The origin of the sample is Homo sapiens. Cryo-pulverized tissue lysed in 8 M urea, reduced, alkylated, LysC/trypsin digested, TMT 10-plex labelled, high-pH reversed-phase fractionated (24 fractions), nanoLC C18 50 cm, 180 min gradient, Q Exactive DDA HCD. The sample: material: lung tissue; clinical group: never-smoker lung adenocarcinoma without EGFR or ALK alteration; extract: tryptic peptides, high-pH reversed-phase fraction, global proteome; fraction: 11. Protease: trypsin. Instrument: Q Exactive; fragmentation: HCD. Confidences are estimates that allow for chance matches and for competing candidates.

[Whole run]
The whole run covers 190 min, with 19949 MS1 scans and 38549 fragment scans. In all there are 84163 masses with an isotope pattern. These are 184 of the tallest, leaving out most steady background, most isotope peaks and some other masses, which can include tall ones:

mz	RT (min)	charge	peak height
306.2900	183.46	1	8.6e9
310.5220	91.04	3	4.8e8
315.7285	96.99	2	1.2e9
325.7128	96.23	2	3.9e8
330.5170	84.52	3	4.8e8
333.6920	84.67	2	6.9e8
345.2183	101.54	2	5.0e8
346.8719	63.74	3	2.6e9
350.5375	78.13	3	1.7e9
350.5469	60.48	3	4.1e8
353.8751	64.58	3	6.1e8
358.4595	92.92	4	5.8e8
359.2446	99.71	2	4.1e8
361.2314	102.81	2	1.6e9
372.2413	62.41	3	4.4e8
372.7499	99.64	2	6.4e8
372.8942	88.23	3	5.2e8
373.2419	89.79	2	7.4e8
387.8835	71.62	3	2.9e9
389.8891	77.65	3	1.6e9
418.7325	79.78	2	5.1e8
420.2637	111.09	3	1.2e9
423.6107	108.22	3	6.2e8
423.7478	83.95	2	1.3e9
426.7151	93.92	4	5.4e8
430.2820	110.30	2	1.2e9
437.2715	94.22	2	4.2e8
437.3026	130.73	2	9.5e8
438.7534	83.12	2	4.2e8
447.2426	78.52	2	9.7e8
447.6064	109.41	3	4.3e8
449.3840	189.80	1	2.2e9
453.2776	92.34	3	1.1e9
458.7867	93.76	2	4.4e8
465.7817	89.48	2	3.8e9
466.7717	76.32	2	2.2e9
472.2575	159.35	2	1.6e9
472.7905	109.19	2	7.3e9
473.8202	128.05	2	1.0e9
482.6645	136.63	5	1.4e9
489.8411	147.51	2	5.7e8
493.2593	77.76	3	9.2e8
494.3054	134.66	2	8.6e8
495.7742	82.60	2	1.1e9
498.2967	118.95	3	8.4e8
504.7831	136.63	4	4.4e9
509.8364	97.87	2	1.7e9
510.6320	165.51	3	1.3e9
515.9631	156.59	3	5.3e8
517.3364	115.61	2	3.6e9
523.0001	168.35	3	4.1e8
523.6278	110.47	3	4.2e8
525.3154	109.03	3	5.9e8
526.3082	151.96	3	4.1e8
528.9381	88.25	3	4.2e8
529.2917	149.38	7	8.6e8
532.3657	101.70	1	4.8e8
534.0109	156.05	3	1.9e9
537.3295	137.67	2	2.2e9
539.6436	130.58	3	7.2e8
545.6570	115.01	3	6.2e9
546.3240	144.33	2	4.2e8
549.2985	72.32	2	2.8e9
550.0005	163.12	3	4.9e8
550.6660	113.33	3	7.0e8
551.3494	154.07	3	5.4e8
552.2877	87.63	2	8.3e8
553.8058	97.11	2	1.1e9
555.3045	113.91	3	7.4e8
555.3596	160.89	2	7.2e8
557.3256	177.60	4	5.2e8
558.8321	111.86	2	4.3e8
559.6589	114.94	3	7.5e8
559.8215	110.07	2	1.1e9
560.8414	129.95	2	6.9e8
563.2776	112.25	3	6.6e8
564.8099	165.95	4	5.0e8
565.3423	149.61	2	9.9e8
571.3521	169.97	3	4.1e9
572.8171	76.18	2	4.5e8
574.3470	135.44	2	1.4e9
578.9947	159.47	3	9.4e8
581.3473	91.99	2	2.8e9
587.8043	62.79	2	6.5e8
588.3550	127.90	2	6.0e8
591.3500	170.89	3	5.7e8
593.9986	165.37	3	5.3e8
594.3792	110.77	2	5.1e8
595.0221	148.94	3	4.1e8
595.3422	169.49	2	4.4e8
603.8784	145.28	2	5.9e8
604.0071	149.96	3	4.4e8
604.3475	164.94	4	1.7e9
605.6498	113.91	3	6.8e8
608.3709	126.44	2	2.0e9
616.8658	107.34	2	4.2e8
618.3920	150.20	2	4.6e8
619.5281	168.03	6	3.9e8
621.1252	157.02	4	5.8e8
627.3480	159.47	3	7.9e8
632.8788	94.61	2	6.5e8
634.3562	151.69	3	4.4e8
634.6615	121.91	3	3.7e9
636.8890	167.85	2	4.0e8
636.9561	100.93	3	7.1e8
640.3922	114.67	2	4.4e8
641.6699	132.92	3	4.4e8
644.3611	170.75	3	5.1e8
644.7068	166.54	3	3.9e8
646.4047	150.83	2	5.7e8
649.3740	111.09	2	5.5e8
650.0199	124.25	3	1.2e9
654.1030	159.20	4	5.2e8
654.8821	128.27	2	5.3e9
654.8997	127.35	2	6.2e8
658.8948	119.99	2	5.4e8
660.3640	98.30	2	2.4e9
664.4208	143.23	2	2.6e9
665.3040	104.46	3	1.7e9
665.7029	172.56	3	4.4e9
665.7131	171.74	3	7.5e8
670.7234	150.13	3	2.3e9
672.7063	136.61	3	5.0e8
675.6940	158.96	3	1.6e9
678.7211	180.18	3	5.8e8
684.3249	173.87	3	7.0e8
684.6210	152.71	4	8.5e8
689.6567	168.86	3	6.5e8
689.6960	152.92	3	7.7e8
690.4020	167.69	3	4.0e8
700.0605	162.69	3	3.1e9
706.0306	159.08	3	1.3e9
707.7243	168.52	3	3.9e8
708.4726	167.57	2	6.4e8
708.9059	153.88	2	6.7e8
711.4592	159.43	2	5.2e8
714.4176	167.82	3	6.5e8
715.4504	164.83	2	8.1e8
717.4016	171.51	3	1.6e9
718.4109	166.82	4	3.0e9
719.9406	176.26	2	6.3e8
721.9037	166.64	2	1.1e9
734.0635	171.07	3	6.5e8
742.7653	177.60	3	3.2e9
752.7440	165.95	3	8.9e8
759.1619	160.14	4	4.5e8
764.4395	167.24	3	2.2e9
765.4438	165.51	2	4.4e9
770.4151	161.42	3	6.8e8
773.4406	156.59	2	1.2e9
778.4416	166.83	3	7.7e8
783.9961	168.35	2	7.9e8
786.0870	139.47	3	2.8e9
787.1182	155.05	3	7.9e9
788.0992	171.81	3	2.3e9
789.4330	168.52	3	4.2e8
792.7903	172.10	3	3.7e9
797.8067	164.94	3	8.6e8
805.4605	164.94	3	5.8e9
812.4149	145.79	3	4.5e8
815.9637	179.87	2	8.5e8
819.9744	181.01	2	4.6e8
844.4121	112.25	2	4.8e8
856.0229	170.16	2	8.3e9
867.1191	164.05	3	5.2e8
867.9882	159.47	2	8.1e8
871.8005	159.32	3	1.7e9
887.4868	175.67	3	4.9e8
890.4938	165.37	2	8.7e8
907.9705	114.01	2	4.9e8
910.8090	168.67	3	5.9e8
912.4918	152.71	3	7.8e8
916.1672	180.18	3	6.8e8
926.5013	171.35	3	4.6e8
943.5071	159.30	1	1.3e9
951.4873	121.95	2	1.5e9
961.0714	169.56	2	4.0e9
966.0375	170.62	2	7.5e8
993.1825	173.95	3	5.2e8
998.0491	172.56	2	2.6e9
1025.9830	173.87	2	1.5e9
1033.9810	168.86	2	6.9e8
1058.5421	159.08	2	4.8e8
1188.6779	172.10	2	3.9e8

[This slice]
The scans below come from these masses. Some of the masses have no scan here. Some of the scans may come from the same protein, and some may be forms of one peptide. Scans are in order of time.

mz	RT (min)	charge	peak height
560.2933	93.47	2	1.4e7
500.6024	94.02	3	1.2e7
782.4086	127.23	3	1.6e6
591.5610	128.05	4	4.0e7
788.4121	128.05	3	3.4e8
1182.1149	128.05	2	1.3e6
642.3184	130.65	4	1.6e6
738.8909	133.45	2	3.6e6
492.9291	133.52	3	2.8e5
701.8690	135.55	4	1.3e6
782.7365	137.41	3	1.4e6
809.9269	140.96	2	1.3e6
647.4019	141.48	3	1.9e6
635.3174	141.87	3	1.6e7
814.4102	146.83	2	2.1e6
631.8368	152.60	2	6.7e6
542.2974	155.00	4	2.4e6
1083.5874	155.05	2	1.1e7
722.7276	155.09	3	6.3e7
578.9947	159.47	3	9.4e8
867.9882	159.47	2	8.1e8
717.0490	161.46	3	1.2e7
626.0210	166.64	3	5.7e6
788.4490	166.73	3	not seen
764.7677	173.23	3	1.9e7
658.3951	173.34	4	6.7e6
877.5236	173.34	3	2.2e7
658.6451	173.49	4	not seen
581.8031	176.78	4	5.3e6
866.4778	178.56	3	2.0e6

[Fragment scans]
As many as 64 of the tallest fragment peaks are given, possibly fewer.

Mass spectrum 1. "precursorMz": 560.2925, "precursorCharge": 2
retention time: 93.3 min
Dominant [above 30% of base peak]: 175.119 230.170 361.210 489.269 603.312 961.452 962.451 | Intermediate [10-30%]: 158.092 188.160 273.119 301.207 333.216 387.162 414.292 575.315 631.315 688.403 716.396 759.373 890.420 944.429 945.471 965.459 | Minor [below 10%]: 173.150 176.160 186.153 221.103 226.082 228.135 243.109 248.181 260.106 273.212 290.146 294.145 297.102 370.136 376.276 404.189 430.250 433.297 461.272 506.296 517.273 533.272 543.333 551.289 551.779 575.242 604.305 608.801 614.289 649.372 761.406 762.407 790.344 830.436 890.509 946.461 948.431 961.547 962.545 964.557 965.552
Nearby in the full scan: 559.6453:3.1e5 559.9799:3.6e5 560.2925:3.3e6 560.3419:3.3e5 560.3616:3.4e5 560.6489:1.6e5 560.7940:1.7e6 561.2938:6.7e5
Proposed peptides:
1. [TMT6plex]-MQNLNDR (prob. 0.99)
From: Keratin, type I cytoskeletal 19 (KRT19, P08727) (or a close relative)
Labelled peaks:
mz,ion
158.09,y1-NH3
175.12,y1
228.14,internal NL
230.17,tag ion
243.11,internal QN
273.12,y2-NH3
290.15,y2
333.22,a1
361.21,b1
387.16,y3-NH3
404.19,y3
461.27,a2
489.27,b2
517.27,y4
551.29,p-H2O²⁺
551.78,p-NH3²⁺
575.32,a3
603.31,b3
614.29,y5-NH3
631.32,y5
688.40,a4
716.40,b4
759.37,y6
830.44,b5
945.47,b6

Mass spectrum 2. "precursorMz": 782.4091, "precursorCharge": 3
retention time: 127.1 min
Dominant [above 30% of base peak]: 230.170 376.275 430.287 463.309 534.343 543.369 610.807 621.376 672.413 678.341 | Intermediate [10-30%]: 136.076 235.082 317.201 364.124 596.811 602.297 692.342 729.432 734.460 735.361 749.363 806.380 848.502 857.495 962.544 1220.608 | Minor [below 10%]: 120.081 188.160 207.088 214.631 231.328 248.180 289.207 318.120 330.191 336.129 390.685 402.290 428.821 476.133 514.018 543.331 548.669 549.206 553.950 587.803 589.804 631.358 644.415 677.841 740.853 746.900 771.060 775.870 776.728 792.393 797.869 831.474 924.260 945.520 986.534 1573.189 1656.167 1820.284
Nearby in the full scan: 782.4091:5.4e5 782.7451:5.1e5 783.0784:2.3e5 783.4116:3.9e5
Proposed peptides:
1. [TMT6plex]-SLLEGQED[Dehydrated]HYNNLSASK[TMT6plex] (prob. 0.85)
2. other (prob. 0.15)
From: Keratin, type I cytoskeletal 19 (KRT19, P08727) (or a close relative)
Labelled peaks:
mz,ion
136.08,imm. Y
207.09,internal D[Dehydrated]H-CO
230.17,tag ion
235.08,internal D[Dehydrated]H
289.21,a1
317.20,b1
364.12,internal ED[Dehydrated]H
376.28,y1
402.29,a2
430.29,b2
463.31,y2
534.34,y3
543.37,b3
602.30,b9-NH3²⁺
610.81,b9²⁺
621.38,y4
644.42,a4
672.41,b4
692.34,b10²⁺
729.43,b5
734.46,y5
740.85,b11-NH3²⁺
749.36,b11²⁺
776.73,p-NH3³⁺
797.87,b12-NH3²⁺
806.38,b12²⁺
831.47,y6-NH3
848.50,y6
857.50,b6
945.52,y7-NH3
962.54,y7
986.53,b7
1220.61,b9

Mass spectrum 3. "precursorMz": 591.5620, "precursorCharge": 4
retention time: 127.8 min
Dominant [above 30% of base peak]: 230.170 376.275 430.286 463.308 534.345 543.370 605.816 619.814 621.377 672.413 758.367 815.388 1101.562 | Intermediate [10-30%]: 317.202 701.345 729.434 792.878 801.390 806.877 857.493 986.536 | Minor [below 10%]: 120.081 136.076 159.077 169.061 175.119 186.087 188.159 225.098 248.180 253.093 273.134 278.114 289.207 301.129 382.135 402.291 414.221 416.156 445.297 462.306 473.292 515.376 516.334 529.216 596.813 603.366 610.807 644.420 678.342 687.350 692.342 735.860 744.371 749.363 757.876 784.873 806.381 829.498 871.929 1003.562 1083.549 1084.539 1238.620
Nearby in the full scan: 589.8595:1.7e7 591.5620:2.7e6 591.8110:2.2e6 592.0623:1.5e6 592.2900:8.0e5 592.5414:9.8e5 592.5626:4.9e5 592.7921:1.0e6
Against scan 2, this peptide measures about 18.01 Da heavier. Shared peaks include that scan's b4, b5, b6, b7, y1, y2, y3 and y4. Shifted by that mass, divided by the ion's charge: that scan's b9 to 1238.62, b9²⁺ to 619.81, b10²⁺ to 701.35, b11²⁺ to 758.37, b12²⁺ to 815.39.
Proposed peptides:
1. [TMT6plex]-SLLEGQEDHYNNLSASK[TMT6plex] (prob. 0.99)
From: Keratin, type I cytoskeletal 19 (KRT19, P08727) (or a close relative)
Labelled peaks:
mz,ion
136.08,imm. Y
159.08,internal SA
186.09,internal GQ
225.10,internal DH-CO
230.17,tag ion
253.09,internal DH
273.13,internal HY-CO
278.11,internal YN
289.21,a1
301.13,internal HY
317.20,b1
376.28,y1
382.14,internal EDH
402.29,a2
416.16,internal DHY
430.29,b2
445.30,y2-H2O
463.31,y2
515.38,a3
516.33,y3-H2O
529.22,internal HYNN
534.35,y3
543.37,b3
603.37,y4-H2O
610.81,b9-H2O²⁺
619.81,b9²⁺
621.38,y4
644.42,a4
672.41,b4
692.34,b10-H2O²⁺
701.35,b10²⁺
729.43,b5
749.36,b11-H2O²⁺
758.37,b11²⁺
806.38,b12-H2O²⁺
806.88,b12-NH3²⁺
815.39,b12²⁺
829.50,a6
857.49,b6
871.93,b13²⁺
986.54,b7
1083.55,b8-H2O
1084.54,b8-NH3
1101.56,b8
1238.62,b9

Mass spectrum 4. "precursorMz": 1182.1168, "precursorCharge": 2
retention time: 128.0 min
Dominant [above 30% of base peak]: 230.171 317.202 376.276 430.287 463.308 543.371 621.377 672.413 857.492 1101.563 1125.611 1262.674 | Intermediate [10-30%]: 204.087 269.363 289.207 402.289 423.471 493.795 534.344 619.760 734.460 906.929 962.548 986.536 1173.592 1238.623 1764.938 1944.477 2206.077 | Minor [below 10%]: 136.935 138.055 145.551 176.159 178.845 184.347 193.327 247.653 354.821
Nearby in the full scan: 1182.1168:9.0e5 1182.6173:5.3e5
Same neutral mass as scan 3, in a different charge state and at about the same time. Shared peaks include that scan's b6, b7, b8, b9, y1, y2, y3 and y4.
Proposed peptides:
1. [TMT6plex]-SLLEGQEDHYNNLSASK[TMT6plex] (prob. 0.99)
From: Keratin, type I cytoskeletal 19 (KRT19, P08727) (or a close relative)
Labelled peaks:
mz,ion
230.17,tag ion
289.21,a1
317.20,b1
376.28,y1
402.29,a2
430.29,b2
463.31,y2
534.34,y3
543.37,b3
621.38,y4
672.41,b4
734.46,y5
857.49,b6
906.93,b14-NH3²⁺
962.55,y7
986.54,b7
1101.56,b8
1125.61,y8
1238.62,b9
1262.67,y9

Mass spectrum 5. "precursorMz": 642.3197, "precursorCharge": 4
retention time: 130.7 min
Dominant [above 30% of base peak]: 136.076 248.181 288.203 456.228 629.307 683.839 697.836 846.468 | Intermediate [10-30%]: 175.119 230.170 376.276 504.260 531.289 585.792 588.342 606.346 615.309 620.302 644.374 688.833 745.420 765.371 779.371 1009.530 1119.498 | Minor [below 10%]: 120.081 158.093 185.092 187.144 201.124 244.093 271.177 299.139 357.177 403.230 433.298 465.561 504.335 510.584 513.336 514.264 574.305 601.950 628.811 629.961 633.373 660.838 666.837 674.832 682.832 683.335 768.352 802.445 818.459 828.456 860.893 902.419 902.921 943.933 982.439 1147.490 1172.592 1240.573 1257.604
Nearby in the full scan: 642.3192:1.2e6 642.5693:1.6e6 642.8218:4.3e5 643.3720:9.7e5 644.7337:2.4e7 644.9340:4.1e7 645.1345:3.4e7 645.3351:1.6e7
Proposed peptides:
1. [TMT6plex]-Q[Ammonia-loss]GPGPSRDYSHYYTTIQDLR (prob. 0.65)
2. other (prob. 0.35)
From: Keratin, type I cytoskeletal 19 (KRT19, P08727) (or a close relative), if the peptide is right
Labelled peaks:
mz,ion
136.08,imm. Y
158.09,y1-NH3
175.12,y1
185.09,internal PS
230.17,tag ion
244.09,internal QD
271.18,y2-NH3
288.20,y2
357.18,internal IQD
403.23,y3
465.56,b11³⁺
504.26,b8²⁺
514.26,y4-NH3
531.29,y4
585.79,b9²⁺
620.30,b10-H2O²⁺
629.31,b10²⁺
644.37,y5
688.83,b11-H2O²⁺
697.84,b11²⁺
745.42,y6
779.37,b12²⁺
828.46,y7-H2O
846.47,y7
860.89,b13²⁺
902.42,b14-H2O²⁺
902.92,b14-H2O²⁺ isotope
1009.53,y8
1172.59,y9
1240.57,b10-NH3
1257.60,b10

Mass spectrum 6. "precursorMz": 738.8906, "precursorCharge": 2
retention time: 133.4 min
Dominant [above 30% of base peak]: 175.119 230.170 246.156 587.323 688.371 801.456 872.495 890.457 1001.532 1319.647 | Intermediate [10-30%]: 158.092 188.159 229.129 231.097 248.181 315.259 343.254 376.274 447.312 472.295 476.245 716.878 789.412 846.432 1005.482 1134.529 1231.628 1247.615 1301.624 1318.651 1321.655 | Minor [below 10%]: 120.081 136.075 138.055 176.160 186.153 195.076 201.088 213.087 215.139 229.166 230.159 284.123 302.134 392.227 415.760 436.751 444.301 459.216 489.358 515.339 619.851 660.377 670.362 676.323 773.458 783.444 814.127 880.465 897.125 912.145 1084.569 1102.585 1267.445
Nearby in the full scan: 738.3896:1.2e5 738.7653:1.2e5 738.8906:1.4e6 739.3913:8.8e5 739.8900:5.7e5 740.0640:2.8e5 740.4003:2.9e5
Proposed peptides:
1. [TMT6plex]-LEDTLAETEAR (prob. 0.99)
From: Keratin, type I cytoskeletal 19 (KRT19, P08727) (or a close relative)
Labelled peaks:
mz,ion
158.09,y1-NH3
175.12,y1
201.09,internal AE
213.09,internal ET-H2O
215.14,internal TL
229.13,y2-NH3
230.17,tag ion
231.10,internal ET
246.16,y2
284.12,internal AET-H2O
302.13,internal AET
315.26,a1
343.25,b1
444.30,a2
459.22,y4-NH3
472.30,b2
476.25,y4
587.32,b3
660.38,a4
670.36,b4-H2O
676.32,y6
688.37,b4
773.46,a5
783.44,b5-H2O
789.41,y7
801.46,b5
872.50,b6
890.46,y8
1001.53,b7
1005.48,y9
1084.57,b8-H2O
1102.59,b8
1134.53,y10
1231.63,b9

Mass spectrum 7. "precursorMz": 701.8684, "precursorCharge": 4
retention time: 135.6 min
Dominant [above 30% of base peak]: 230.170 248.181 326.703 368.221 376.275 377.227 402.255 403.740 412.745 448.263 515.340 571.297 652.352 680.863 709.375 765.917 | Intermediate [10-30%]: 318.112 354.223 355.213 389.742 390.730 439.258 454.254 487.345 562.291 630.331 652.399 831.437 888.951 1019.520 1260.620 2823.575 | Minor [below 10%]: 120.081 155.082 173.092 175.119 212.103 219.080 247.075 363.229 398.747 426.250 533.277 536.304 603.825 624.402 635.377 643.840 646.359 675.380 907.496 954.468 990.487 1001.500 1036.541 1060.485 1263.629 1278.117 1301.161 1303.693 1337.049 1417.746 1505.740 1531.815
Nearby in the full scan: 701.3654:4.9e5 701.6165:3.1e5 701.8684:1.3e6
Proposed peptides:
1. [TMT6plex]-TAIHTAAMDMLGGPGIESQC[Carbamidomethyl]RK[TMT6plex] at M+2 (prob. 0.99)
From: Hydroxysteroid dehydrogenase-like protein 2 (HSDL2, Q6YN16)
Labelled peaks:
mz,ion
155.08,internal GP
173.09,internal TA
212.10,internal GGP
219.08,internal MD-CO
230.17,tag ion
247.08,internal MD
318.11,internal AMD
326.70,b4²⁺
368.22,b5-H2O²⁺
376.28,y1
377.23,b5²⁺
402.26,b2
403.74,b6-H2O²⁺
412.75,b6²⁺
439.26,b7-H2O²⁺
448.26,b7²⁺
454.25,y5²⁺
487.35,a3
515.34,b3
562.29,b9-H2O²⁺
571.30,b9²⁺
603.83,y8²⁺
624.40,a4
643.84,y9-NH3²⁺
652.35,y9²⁺
652.40,b4
675.38,y3-NH3
680.86,y10²⁺
709.38,y11²⁺
765.92,y12²⁺
831.44,y13²⁺
888.95,y14²⁺
907.50,y5
954.47,y15²⁺
1019.52,y6-NH3
1036.54,y6
1303.69,y9
1417.75,y11

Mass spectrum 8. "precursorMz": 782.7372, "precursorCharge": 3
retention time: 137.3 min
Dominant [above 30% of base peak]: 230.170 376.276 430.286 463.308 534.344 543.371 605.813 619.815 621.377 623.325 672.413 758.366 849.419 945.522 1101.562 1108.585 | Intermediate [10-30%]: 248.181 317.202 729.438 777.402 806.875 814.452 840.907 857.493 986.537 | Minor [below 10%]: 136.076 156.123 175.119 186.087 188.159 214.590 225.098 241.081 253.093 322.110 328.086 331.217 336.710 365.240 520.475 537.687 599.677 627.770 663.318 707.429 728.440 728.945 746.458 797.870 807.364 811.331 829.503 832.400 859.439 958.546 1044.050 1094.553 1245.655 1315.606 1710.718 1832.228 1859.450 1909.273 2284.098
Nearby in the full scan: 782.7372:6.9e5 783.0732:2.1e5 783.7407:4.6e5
Against scan 3, this peptide measures about 17.03 Da lighter. Recurring here: scan 3's b7, b8, b9²⁺, b11²⁺, y1, y2, y3 and y4. Shifted by that mass, divided by the ion's charge: scan 3's b12²⁺ to 806.88.
Proposed peptides:
1. [TMT6plex]-SLLEGQEDHYNN[Ammonia-loss]LSASK[TMT6plex] (prob. 0.75)
2. other (prob. 0.25)
From: Keratin, type I cytoskeletal 19 (KRT19, P08727) (or a close relative), if the peptide is right
Labelled peaks:
mz,ion
136.08,imm. Y
186.09,internal GQ
225.10,internal DH-CO
230.17,tag ion
253.09,internal DH
317.20,b1
376.28,y1
430.29,b2
463.31,y2
534.34,y3
543.37,b3
619.82,b9²⁺
621.38,y4
623.33,y9²⁺
672.41,b4
729.44,b5
758.37,b11²⁺
797.87,b12-H2O²⁺
806.88,b12²⁺
814.45,y6-NH3
829.50,a6
857.49,b6
945.52,y7
958.55,a7
986.54,b7
1101.56,b8
1108.59,y8

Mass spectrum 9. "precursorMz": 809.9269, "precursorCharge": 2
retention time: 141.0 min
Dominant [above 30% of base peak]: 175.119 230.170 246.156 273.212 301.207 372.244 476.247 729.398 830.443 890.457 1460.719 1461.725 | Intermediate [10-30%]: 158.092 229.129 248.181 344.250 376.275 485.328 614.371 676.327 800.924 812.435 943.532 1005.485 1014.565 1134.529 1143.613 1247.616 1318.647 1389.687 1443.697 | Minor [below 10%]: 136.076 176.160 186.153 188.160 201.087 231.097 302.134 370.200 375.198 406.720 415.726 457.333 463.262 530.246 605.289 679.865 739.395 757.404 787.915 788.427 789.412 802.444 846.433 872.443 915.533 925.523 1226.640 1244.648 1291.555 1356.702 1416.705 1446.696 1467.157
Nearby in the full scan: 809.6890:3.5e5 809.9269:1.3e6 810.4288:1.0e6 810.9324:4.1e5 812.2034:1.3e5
Compared with scan 6, the neutral mass is about 142.07 Da heavier. The peaks in common include that scan's y1, y2, y4, y6, y7, y8, y9 and y10. Shifted by that mass: scan 6's b1 to 485.33 (b3 here), b2 to 614.37 (b4 here), b3 to 729.40 (b5 here), b4 to 830.44 (b6 here), b5 to 943.53 (b7 here).
Proposed peptides:
1. [TMT6plex]-AALEDTLAETEAR (prob. 0.99)
From: Keratin, type I cytoskeletal 19 (KRT19, P08727) (or a close relative)
Labelled peaks:
mz,ion
158.09,y1-NH3
175.12,y1
201.09,internal AE
229.13,y2-NH3
230.17,tag ion
231.10,internal ET
246.16,y2
273.21,a1
301.21,b1
302.13,internal AET
344.25,a2
372.24,b2
375.20,y3
457.33,a3
476.25,y4
485.33,b3
605.29,y5
614.37,b4
676.33,y6
729.40,b5
789.41,y7
800.92,p-H2O²⁺
812.44,b6-H2O
830.44,b6
872.44,y8-H2O
890.46,y8
915.53,a7
925.52,b7-H2O
943.53,b7
1005.49,y9
1014.57,b8
1134.53,y10
1143.61,b9
1226.64,b10-H2O
1244.65,b10
1247.62,y11
1318.65,y12

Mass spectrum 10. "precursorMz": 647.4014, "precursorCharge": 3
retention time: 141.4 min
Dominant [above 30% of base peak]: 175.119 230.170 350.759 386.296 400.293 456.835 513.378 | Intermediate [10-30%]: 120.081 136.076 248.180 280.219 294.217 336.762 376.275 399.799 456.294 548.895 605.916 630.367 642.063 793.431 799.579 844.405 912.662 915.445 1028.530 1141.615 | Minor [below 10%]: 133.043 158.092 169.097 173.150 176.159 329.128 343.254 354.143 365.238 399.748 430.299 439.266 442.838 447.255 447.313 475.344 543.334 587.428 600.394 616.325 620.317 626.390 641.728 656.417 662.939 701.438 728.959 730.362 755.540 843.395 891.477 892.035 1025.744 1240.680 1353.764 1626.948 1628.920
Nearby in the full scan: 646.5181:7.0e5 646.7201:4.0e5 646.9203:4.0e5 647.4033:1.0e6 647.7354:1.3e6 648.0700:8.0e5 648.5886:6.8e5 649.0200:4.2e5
Proposed peptides:
1. [TMT6plex]-LK[TMT6plex]VLIPLGPDC[Carbamidomethyl]TR (prob. 0.30)
2. other (prob. 0.70)
From: Max-interacting protein 1 (MXI1, P50539), if the peptide is right
Labelled peaks:
mz,ion
133.04,imm. C(cam)
158.09,y1-NH3
175.12,y1
230.17,tag ion
343.25,b1
350.76,b2²⁺
400.29,b3²⁺
456.84,b4²⁺
513.38,b5²⁺
641.73,p-NH3³⁺
799.58,b3
912.66,b4
1025.74,b5
1240.68,y11

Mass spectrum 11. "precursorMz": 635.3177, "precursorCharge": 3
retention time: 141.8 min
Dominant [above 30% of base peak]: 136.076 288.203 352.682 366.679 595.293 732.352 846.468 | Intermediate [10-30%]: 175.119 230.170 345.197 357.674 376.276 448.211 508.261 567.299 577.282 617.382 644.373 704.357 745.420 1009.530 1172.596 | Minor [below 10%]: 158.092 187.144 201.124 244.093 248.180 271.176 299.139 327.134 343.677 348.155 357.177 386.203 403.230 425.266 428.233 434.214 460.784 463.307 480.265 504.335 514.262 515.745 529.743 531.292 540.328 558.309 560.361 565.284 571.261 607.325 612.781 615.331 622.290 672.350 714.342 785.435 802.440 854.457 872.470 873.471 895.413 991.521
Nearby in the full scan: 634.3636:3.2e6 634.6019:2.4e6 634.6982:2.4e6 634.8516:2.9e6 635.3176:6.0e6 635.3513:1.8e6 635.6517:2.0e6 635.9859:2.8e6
Proposed peptides:
1. [TMT6plex]-DYSHYYTTIQDLR (prob. 0.99)
From: Keratin, type I cytoskeletal 19 (KRT19, P08727) (or a close relative)
Labelled peaks:
mz,ion
136.08,imm. Y
158.09,y1-NH3
175.12,y1
230.17,tag ion
244.09,internal QD
271.18,y2-NH3
288.20,y2
299.14,internal YY-CO
327.13,internal YY
345.20,b1
357.18,internal IQD
357.67,b4-H2O²⁺
366.68,b4²⁺
386.20,y3-NH3
403.23,y3
448.21,b5²⁺
480.27,a2
508.26,b2
514.26,y4-NH3
529.74,b6²⁺
531.29,y4
567.30,a3
571.26,b7-H2O²⁺
577.28,b3-H2O
595.29,b3
644.37,y5
704.36,a4
714.34,b4-H2O
732.35,b4
745.42,y6
846.47,y7
895.41,b5
991.52,y8-H2O
1009.53,y8
1172.60,y9

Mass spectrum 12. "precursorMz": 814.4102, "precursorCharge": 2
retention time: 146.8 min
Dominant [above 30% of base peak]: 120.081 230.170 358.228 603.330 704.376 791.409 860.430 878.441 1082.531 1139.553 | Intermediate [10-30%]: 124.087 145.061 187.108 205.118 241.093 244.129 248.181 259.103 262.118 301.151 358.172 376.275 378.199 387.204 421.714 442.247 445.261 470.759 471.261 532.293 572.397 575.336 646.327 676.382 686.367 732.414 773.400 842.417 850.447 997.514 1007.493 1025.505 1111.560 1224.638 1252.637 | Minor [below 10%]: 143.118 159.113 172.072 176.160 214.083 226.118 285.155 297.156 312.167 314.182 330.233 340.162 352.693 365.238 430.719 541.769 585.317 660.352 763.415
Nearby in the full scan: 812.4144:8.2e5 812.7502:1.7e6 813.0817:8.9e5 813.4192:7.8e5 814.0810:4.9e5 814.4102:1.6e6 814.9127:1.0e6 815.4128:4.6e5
Proposed peptides:
1. [TMT6plex]-QSSATSSFGGLGGGSV (prob. 0.99)
From: Keratin, type I cytoskeletal 19 (KRT19, P08727) (or a close relative)
Labelled peaks:
mz,ion
120.08,imm. F
145.06,internal GS
172.07,internal GGG
187.11,y2-H2O
205.12,y2
230.17,tag ion
244.13,y3-H2O
259.10,internal GGGS
262.12,internal FGG
285.16,internal GGLG
301.15,y4-H2O
330.23,a1
358.17,y5-H2O
358.23,b1
445.26,b2
471.26,y6-H2O
532.29,b3
575.34,a4
585.32,b4-H2O
603.33,b4
676.38,a5
686.37,b5-H2O
704.38,b5
763.42,a6
773.40,b6-H2O
791.41,b6
850.45,a7
860.43,b7-H2O
878.44,b7
997.51,a8
1007.49,b8-H2O
1025.51,b8
1082.53,b9
1111.56,a10
1139.55,b10
1224.64,a11
1252.64,b11

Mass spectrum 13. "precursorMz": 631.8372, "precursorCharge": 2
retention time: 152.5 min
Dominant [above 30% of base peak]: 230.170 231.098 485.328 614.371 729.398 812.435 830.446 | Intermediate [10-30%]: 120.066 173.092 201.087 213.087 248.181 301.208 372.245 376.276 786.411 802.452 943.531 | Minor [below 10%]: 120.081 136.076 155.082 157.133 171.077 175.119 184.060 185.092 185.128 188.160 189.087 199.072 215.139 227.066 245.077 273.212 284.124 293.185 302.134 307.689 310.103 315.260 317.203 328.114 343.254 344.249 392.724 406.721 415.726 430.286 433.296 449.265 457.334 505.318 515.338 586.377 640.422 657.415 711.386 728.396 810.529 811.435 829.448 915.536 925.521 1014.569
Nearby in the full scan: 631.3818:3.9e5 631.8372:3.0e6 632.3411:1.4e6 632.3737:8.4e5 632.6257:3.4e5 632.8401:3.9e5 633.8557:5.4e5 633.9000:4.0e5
Relative to scan 9, the neutral mass is about 356.18 Da lighter. The peaks in common include that scan's b1, b2, b3, b4, b5, b6, b7 and b8. Moved by the same mass: scan 9's y4 to 120.07 (y1 here).
Proposed peptides:
1. [TMT6plex]-AALEDTLAET (prob. 0.99)
From: Keratin, type I cytoskeletal 19 (KRT19, P08727) (or a close relative)
Labelled peaks:
mz,ion
120.07,y1
157.13,internal AL-CO
173.09,internal AE-CO
185.13,internal AL
201.09,internal AE
215.14,internal TL
227.07,internal ED-H2O
230.17,tag ion
231.10,y2-H2O
245.08,internal ED
273.21,a1
301.21,b1
302.13,y3-H2O
344.25,a2
372.25,b2
457.33,a3
485.33,b3
586.38,a4
614.37,b4
711.39,b5-H2O
729.40,b5
802.45,a6
812.44,b6-H2O
830.45,b6
915.54,a7
925.52,b7-H2O
943.53,b7
1014.57,b8

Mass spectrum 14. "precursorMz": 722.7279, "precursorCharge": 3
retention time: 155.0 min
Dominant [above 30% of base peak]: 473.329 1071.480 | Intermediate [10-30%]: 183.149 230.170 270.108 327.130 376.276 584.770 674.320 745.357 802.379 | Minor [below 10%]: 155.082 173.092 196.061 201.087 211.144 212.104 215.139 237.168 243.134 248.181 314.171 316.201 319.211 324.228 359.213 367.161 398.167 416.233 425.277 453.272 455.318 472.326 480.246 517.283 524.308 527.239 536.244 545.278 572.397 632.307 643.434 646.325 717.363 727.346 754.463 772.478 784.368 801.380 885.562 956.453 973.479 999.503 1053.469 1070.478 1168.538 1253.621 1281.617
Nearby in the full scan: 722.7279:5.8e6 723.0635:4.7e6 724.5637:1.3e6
Proposed peptides:
1. [TMT6plex]-EGEEAGPGDPLLEAVPK[TMT6plex] (prob. 0.99)
From: Hsp90 co-chaperone Cdc37 (CDC37, Q16543)
Labelled peaks:
mz,ion
155.08,internal GP
173.09,internal EA-CO
183.15,internal PL-CO
201.09,internal EA
211.14,internal PL
212.10,internal GPG
215.14,internal LE-CO
230.17,tag ion
237.17,y2²⁺
243.13,internal LE
270.11,internal PGD
314.17,internal LEA
324.23,internal PLL
327.13,internal GPGD
359.21,b1
367.16,internal PGDP
376.28,y1
416.23,b2
453.27,internal PLLE
455.32,y2-H2O
473.33,y2
480.25,internal PGDPL
517.28,a3
524.31,internal PLLEA
545.28,b3
572.40,y3
643.43,y4
646.33,a4
674.32,b4
717.36,a5
727.35,b5-H2O
745.36,b5
754.46,y5-H2O
772.48,y5
784.37,b6-H2O
802.38,b6
885.56,y6
956.45,b8
1053.47,b9-H2O
1071.48,b9
1168.54,b10
1253.62,a11
1281.62,b11

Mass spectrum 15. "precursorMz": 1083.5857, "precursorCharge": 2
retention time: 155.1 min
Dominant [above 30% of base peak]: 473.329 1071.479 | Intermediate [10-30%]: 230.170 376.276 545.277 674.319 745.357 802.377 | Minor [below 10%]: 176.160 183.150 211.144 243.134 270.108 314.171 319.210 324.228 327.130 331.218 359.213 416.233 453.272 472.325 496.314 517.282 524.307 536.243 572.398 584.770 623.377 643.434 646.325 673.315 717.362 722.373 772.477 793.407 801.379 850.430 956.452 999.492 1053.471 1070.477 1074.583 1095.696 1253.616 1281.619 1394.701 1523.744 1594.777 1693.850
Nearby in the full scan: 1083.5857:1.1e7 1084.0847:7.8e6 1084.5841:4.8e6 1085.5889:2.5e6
The same neutral mass as scan 14, in a different charge state and at about the same time. Shared peaks include that scan's b8, b9, b11, y1, y2, y3, y4 and y5.
Proposed peptides:
1. [TMT6plex]-EGEEAGPGDPLLEAVPK[TMT6plex] (prob. 0.99)
From: Hsp90 co-chaperone Cdc37 (CDC37, Q16543)
Labelled peaks:
mz,ion
183.15,internal PL-CO
211.14,internal PL
230.17,tag ion
243.13,internal LE
270.11,internal PGD
314.17,internal LEA
324.23,internal PLL
327.13,internal GPGD
331.22,a1
359.21,b1
376.28,y1
416.23,b2
453.27,internal PLLE
473.33,y2
517.28,a3
524.31,internal PLLEA
545.28,b3
572.40,y3
623.38,internal PLLEAV
643.43,y4
646.33,a4
674.32,b4
717.36,a5
745.36,b5
772.48,y5
802.38,b6
956.45,b8
1053.47,b9-H2O
1071.48,b9
1074.58,p-H2O²⁺
1095.70,y8
1253.62,a11
1281.62,b11
1394.70,b12
1523.74,b13
1594.78,b14
1693.85,b15

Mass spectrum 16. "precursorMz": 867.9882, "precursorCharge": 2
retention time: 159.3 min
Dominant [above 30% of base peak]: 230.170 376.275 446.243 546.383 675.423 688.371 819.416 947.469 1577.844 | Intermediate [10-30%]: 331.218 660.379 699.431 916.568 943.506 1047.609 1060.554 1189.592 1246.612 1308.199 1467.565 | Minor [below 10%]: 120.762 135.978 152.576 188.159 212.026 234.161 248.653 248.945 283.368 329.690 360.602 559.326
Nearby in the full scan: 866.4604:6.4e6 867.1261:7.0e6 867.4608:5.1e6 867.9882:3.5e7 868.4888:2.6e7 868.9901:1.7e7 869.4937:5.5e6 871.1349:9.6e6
Proposed peptides:
1. [TMT6plex]-TDLEMQIEGLK[TMT6plex] (prob. 0.99)
From: Keratin, type I cytoskeletal 19 (KRT19, P08727) (or a close relative)
Labelled peaks:
mz,ion
230.17,tag ion
331.22,b1
376.28,y1
446.24,b2
546.38,y3
559.33,b3
660.38,a4
675.42,y4
688.37,b4
819.42,b5
916.57,y6
947.47,b6
1047.61,y7
1060.55,b7
1189.59,b8
1246.61,b9

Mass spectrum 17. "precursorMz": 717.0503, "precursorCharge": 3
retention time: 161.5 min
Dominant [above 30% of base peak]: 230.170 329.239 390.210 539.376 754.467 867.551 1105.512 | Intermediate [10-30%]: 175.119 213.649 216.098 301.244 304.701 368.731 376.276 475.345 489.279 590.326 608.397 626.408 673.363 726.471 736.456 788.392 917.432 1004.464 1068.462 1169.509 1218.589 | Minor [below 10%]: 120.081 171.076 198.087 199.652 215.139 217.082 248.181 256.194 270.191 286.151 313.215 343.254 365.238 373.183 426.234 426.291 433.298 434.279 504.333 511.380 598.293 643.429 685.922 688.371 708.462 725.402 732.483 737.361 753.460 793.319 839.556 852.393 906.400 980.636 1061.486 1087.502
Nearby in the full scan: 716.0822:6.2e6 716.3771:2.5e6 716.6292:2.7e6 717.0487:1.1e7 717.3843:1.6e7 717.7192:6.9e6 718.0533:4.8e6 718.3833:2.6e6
Proposed peptides:
1. [TMT6plex]-VPLSQLLTSEDM[Oxidation]TVSQR (prob. 0.99)
From: Extended synaptotagmin-2 (ESYT2, A0FGR8)
Labelled peaks:
mz,ion
175.12,y1
198.09,internal SQ-H2O
215.14,internal LT
216.10,internal SQ
217.08,internal SE
230.17,tag ion
286.15,y2-NH3
301.24,a1
329.24,b1
373.18,y3-NH3
390.21,y3
426.23,internal PLSQ
426.29,b2
489.28,y4
511.38,a3
539.38,b3
590.33,y5
608.40,b4-H2O
626.41,b4
673.36,y6-CH4SO
726.47,a5
736.46,b5-H2O
737.36,y6
754.47,b5
788.39,y7-CH4SO
839.56,a6
852.39,y7
867.55,b6
917.43,y8-CH4SO
980.64,b7
1004.46,y9-CH4SO
1068.46,y9
1105.51,y10-CH4SO
1169.51,y10

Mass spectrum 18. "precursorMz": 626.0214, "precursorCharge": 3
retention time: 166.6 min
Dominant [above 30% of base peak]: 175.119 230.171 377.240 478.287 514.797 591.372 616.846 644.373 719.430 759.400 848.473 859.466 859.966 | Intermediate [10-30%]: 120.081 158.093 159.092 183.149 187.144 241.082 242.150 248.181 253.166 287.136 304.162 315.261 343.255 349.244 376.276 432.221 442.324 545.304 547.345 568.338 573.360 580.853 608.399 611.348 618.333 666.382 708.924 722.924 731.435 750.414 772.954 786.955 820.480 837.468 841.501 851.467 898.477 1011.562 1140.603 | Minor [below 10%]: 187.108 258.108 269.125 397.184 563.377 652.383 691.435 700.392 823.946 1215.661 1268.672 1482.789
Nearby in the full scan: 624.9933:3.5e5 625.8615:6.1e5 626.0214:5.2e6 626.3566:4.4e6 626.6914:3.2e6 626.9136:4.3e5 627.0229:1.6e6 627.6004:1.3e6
Proposed peptides:
1. [TMT6plex]-FTLQELRDVLQER (prob. 0.99)
From: RILP-like protein 2 (RILPL2, Q969X0)
Labelled peaks:
mz,ion
120.08,imm. F
158.09,y1-NH3
175.12,y1
230.17,tag ion
242.15,internal LQ
258.11,internal QE
287.14,y2-NH3
304.16,y2
349.24,a1
377.24,b1
432.22,y3
478.29,b2
514.80,y8²⁺
545.30,y4
563.38,a3
573.36,b3-H2O
591.37,b3
616.85,b8²⁺
644.37,y5
666.38,b9²⁺
691.44,a4
719.43,b4
722.92,b10²⁺
750.41,y12²⁺
759.40,y6
786.96,b11²⁺
820.48,a5
848.47,b5
851.47,b12²⁺
898.48,y7-NH3
1011.56,y8-NH3
1140.60,y9-NH3
1215.66,b8-NH3
1268.67,y10-NH3
1482.79,y12-NH3

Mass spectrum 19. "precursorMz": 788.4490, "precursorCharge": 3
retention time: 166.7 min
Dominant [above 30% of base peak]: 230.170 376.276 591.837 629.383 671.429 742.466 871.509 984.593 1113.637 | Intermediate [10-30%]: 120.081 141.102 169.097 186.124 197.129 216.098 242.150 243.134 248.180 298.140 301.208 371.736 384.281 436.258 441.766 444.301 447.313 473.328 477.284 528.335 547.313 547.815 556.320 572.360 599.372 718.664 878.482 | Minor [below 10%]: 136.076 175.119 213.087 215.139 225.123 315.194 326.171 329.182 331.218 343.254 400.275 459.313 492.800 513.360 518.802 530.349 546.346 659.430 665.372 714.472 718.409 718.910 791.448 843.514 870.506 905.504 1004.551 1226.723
Proposed peptides:
1. [TMT6plex]-TLQGLEIELQSQLSM[Oxidation]K[TMT6plex]A (prob. 0.65)
2. [TMT6plex]-TIQGLEIELQSQLSM[Oxidation]K[TMT6plex]A (prob. 0.30)
From: Keratin, type I cytoskeletal 19 (KRT19, P08727) (or a close relative)
Labelled peaks (first sequence):
mz,ion
230.17,tag ion
329.18,internal LQS
331.22,b1
444.30,b2
447.31,y2
530.35,y3-CH4SO
572.36,b3
629.38,b4
714.47,a5
742.47,b5
843.51,a6
871.51,b6
905.50,y6-NH3
984.59,b7
1113.64,b8
1226.72,b9

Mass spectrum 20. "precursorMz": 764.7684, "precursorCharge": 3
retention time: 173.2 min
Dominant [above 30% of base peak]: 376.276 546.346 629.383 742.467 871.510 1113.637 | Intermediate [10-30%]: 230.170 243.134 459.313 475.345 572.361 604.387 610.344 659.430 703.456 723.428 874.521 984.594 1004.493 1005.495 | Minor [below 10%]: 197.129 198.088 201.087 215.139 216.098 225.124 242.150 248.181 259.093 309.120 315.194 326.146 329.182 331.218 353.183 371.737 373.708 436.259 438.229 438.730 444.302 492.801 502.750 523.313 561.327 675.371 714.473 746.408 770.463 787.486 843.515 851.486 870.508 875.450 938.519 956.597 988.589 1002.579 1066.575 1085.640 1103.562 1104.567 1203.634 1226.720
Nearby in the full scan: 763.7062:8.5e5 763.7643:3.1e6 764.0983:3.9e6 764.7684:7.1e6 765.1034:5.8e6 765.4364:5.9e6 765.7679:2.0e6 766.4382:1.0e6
Proposed peptides:
1. [TMT6plex]-TLQGLEIELQSQLSM[Oxidation]K[TMT6plex] (prob. 0.85)
2. [TMT6plex]-TIQGLEIELQSQLSM[Oxidation]K[TMT6plex] (prob. 0.15)
From: Keratin, type I cytoskeletal 19 (KRT19, P08727) (or a close relative)
Labelled peaks (first sequence):
mz,ion
198.09,internal QS-H2O
215.14,internal LE-CO
216.10,internal QS
225.12,internal LE-H2O
230.17,tag ion
242.15,internal LQ
243.13,internal LE
329.18,internal LQS
331.22,b1
376.28,y1
444.30,b2
459.31,y2-CH4SO
523.31,y2
546.35,y3-CH4SO
572.36,b3
610.34,y3
629.38,b4
659.43,y4-CH4SO
714.47,a5
723.43,y4
742.47,b5
787.49,y5-CH4SO
843.52,a6
851.49,y5
871.51,b6
874.52,y6-CH4SO
938.52,y6
956.60,a7
984.59,b7
1002.58,y7-CH4SO
1066.58,y7
1085.64,a8
1113.64,b8
1226.72,b9

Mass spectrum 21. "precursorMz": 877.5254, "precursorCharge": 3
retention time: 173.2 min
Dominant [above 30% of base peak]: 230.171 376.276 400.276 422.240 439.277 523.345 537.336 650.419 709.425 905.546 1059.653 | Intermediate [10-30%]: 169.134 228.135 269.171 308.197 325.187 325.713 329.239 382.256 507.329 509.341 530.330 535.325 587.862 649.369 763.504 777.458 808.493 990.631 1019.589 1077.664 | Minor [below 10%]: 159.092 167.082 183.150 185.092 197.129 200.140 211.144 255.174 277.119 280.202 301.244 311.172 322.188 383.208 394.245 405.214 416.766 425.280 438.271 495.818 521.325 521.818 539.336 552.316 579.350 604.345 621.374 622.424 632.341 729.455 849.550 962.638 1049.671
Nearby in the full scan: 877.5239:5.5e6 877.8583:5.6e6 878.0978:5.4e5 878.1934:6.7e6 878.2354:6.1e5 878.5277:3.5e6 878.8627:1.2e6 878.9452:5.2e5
Proposed peptides:
1. [TMT6plex]-VAHILNISPPLNLNPVWFK[TMT6plex] (prob. 0.99)
From: Hydroxysteroid dehydrogenase-like protein 2 (HSDL2, Q6YN16)
Labelled peaks:
mz,ion
159.09,imm. W
167.08,internal SP-H2O
169.13,internal PV-CO
183.15,internal PL-CO
185.09,internal SP
197.13,internal PV
200.14,internal LN-CO
211.14,internal PL
228.14,internal LN
230.17,tag ion
269.17,b3²⁺
301.24,a1
308.20,internal PPL
311.17,internal NPV
322.19,internal AHI
325.19,internal PLN
325.71,b4²⁺
329.24,b1
376.28,y1
382.26,b5²⁺
383.21,internal PVW
400.28,b2
422.24,internal PPLN
438.27,internal PLNL
439.28,b6²⁺
495.82,b7²⁺
509.34,a3
523.35,y2
530.33,b8-H2O²⁺
535.33,internal PPLNL
537.34,b3
539.34,b8²⁺
552.32,internal PLNLN
579.35,b9-NH3²⁺
587.86,b9²⁺
622.42,a4
649.37,internal PPLNLN
650.42,b4
709.43,y3
763.50,b5
777.46,y11²⁺
808.49,y4
905.55,y5
962.64,a7
990.63,b7
1019.59,y6
1049.67,a8
1059.65,b8-H2O
1077.66,b8

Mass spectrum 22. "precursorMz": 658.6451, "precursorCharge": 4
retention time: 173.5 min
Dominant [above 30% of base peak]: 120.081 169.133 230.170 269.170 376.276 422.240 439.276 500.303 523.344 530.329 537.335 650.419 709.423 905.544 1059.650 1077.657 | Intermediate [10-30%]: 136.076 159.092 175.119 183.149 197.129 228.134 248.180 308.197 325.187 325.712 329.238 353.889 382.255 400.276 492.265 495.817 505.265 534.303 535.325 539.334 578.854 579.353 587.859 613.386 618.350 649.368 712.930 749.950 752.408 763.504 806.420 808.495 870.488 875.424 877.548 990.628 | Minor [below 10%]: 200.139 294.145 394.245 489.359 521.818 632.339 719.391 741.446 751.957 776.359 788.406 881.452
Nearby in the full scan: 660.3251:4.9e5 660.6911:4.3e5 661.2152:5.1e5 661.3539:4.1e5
Proposed peptides:
1. [TMT6plex]-VAHILNISPPLNLNPVWFK[TMT6plex] at M+1 (prob. 0.98)
From: Hydroxysteroid dehydrogenase-like protein 2 (HSDL2, Q6YN16)
Labelled peaks:
mz,ion
120.08,imm. F
159.09,imm. W
169.13,internal PV-CO
197.13,internal PV
200.14,internal LN-CO
228.13,internal LN
230.17,tag ion
269.17,b3²⁺
308.20,internal PPL
325.19,internal PLN
325.71,b4²⁺
329.24,b1
376.28,y1
382.26,b5²⁺
400.28,b2
422.24,internal PPLN
439.28,b6²⁺
495.82,b7²⁺
523.34,y2
530.33,b8-H2O²⁺
535.33,internal PPLNL
537.34,b3
539.33,b8²⁺
578.85,b9-H2O²⁺
579.35,b9-NH3²⁺
587.86,b9²⁺
649.37,internal PPLNLN
650.42,b4
709.42,y3
749.95,b12²⁺
763.50,b5
808.50,y4
877.55,b6
905.54,y5
990.63,b7
1059.65,b8-H2O
1077.66,b8

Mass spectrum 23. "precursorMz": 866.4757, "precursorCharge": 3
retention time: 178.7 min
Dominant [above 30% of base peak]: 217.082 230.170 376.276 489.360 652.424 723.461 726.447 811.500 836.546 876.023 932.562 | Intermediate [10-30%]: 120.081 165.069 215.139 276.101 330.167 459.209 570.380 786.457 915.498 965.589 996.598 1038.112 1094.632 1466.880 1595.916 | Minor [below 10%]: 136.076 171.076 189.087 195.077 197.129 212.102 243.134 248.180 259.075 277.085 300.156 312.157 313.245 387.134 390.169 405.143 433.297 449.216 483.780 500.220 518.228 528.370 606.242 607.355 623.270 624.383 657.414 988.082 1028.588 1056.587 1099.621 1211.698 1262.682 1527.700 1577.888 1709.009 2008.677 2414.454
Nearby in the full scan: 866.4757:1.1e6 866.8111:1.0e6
Proposed peptides:
1. TDLEM[Oxidation]QIEGLK[TMT6plex]EELAYLK[TMT6plex] (prob. 0.99)
From: Keratin, type I cytoskeletal 19 (KRT19, P08727) (or a close relative)
Labelled peaks:
mz,ion
136.08,imm. Y
189.09,a2
215.14,internal LE-CO
217.08,b2
230.17,tag ion
243.13,internal LE
259.08,internal EM[Oxidation]-H2O
276.10,internal M[Oxidation]Q
277.09,internal EM[Oxidation]
300.16,internal IEG
312.16,b3-H2O
330.17,b3
376.28,y1
387.13,internal EM[Oxidation]Q-H2O
390.17,internal LEM[Oxidation]
405.14,internal EM[Oxidation]Q
459.21,b4
489.36,y2
518.23,internal LEM[Oxidation]Q
528.37,internal GLK[TMT6plex]
606.24,b5
652.42,y3
657.41,internal EGLK[TMT6plex]
723.46,y4
726.45,y8²⁺
811.50,y10²⁺
836.55,y5
876.02,y11²⁺
932.56,y12²⁺
965.59,y6
988.08,y13-NH3²⁺
996.60,y13²⁺
1094.63,y7

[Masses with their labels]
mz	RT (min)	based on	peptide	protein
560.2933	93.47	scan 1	[TMT6plex]-MQNLNDR	KRT19 (or a close relative)
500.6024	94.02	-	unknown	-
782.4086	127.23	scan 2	[TMT6plex]-SLLEGQED[Dehydrated]HYNNLSASK[TMT6plex]	KRT19 (or a close relative)
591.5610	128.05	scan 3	[TMT6plex]-SLLEGQEDHYNNLSASK[TMT6plex]	KRT19 (or a close relative)
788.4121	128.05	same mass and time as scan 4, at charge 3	[TMT6plex]-SLLEGQEDHYNNLSASK[TMT6plex]	KRT19 (or a close relative)
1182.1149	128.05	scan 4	[TMT6plex]-SLLEGQEDHYNNLSASK[TMT6plex]	KRT19 (or a close relative)
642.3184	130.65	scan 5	[TMT6plex]-Q[Ammonia-loss]GPGPSRDYSHYYTTIQDLR (uncertain)	KRT19 (or a close relative), if the peptide is right
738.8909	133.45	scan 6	[TMT6plex]-LEDTLAETEAR	KRT19 (or a close relative)
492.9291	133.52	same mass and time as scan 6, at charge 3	[TMT6plex]-LEDTLAETEAR	KRT19 (or a close relative)
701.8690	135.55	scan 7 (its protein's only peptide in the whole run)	[TMT6plex]-TAIHTAAMDMLGGPGIESQC[Carbamidomethyl]RK[TMT6plex] at M+2	HSDL2 (rests on one peptide)
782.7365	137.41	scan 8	[TMT6plex]-SLLEGQEDHYNN[Ammonia-loss]LSASK[TMT6plex] (uncertain)	KRT19 (or a close relative), if the peptide is right
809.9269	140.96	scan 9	[TMT6plex]-AALEDTLAETEAR	KRT19 (or a close relative)
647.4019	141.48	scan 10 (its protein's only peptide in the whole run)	[TMT6plex]-LK[TMT6plex]VLIPLGPDC[Carbamidomethyl]TR (only a guess)	MXI1, if the peptide is right (rests on one peptide)
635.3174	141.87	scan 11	[TMT6plex]-DYSHYYTTIQDLR	KRT19 (or a close relative)
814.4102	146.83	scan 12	[TMT6plex]-QSSATSSFGGLGGGSV	KRT19 (or a close relative)
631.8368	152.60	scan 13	[TMT6plex]-AALEDTLAET	KRT19 (or a close relative)
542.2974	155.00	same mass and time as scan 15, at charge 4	[TMT6plex]-EGEEAGPGDPLLEAVPK[TMT6plex]	CDC37
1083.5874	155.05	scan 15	[TMT6plex]-EGEEAGPGDPLLEAVPK[TMT6plex]	CDC37
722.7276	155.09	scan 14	[TMT6plex]-EGEEAGPGDPLLEAVPK[TMT6plex]	CDC37
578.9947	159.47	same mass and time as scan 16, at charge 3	[TMT6plex]-TDLEMQIEGLK[TMT6plex]	KRT19 (or a close relative)
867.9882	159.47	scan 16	[TMT6plex]-TDLEMQIEGLK[TMT6plex]	KRT19 (or a close relative)
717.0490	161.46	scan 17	[TMT6plex]-VPLSQLLTSEDM[Oxidation]TVSQR	ESYT2
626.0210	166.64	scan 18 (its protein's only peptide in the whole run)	[TMT6plex]-FTLQELRDVLQER	RILPL2 (rests on one peptide)
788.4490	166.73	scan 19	[TMT6plex]-TLQGLEIELQSQLSM[Oxidation]K[TMT6plex]A (I or L uncertain)	KRT19 (or a close relative)
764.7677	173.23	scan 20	[TMT6plex]-TLQGLEIELQSQLSM[Oxidation]K[TMT6plex]	KRT19 (or a close relative)
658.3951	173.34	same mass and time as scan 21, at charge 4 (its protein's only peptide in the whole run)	[TMT6plex]-VAHILNISPPLNLNPVWFK[TMT6plex]	HSDL2 (rests on one peptide)
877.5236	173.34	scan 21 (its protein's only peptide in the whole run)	[TMT6plex]-VAHILNISPPLNLNPVWFK[TMT6plex]	HSDL2 (rests on one peptide)
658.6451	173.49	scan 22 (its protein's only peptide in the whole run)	[TMT6plex]-VAHILNISPPLNLNPVWFK[TMT6plex] at M+1	HSDL2 (rests on one peptide)
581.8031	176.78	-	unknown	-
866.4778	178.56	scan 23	TDLEM[Oxidation]QIEGLK[TMT6plex]EELAYLK[TMT6plex]	KRT19 (or a close relative)

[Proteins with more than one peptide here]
- Scans 1, 2, 3, 4, 6, 9, 11, 12, 13, 16, 19, 20 and 23: 11 peptides of Keratin, type I cytoskeletal 19 (KRT19, P08727). These scans cover residues 8-23, 84-90, 126-138, 198-215, 302-330 and 382-398 of its 400 residues. 4 of the peptides could also come from a close relative. Scans 5 and 8 may belong here too.
- Scans 7, 21 and 22: 2 peptides of Hydroxysteroid dehydrogenase-like protein 2 (HSDL2, Q6YN16). These scans cover residues 145-163 and 199-220 of its 418 residues.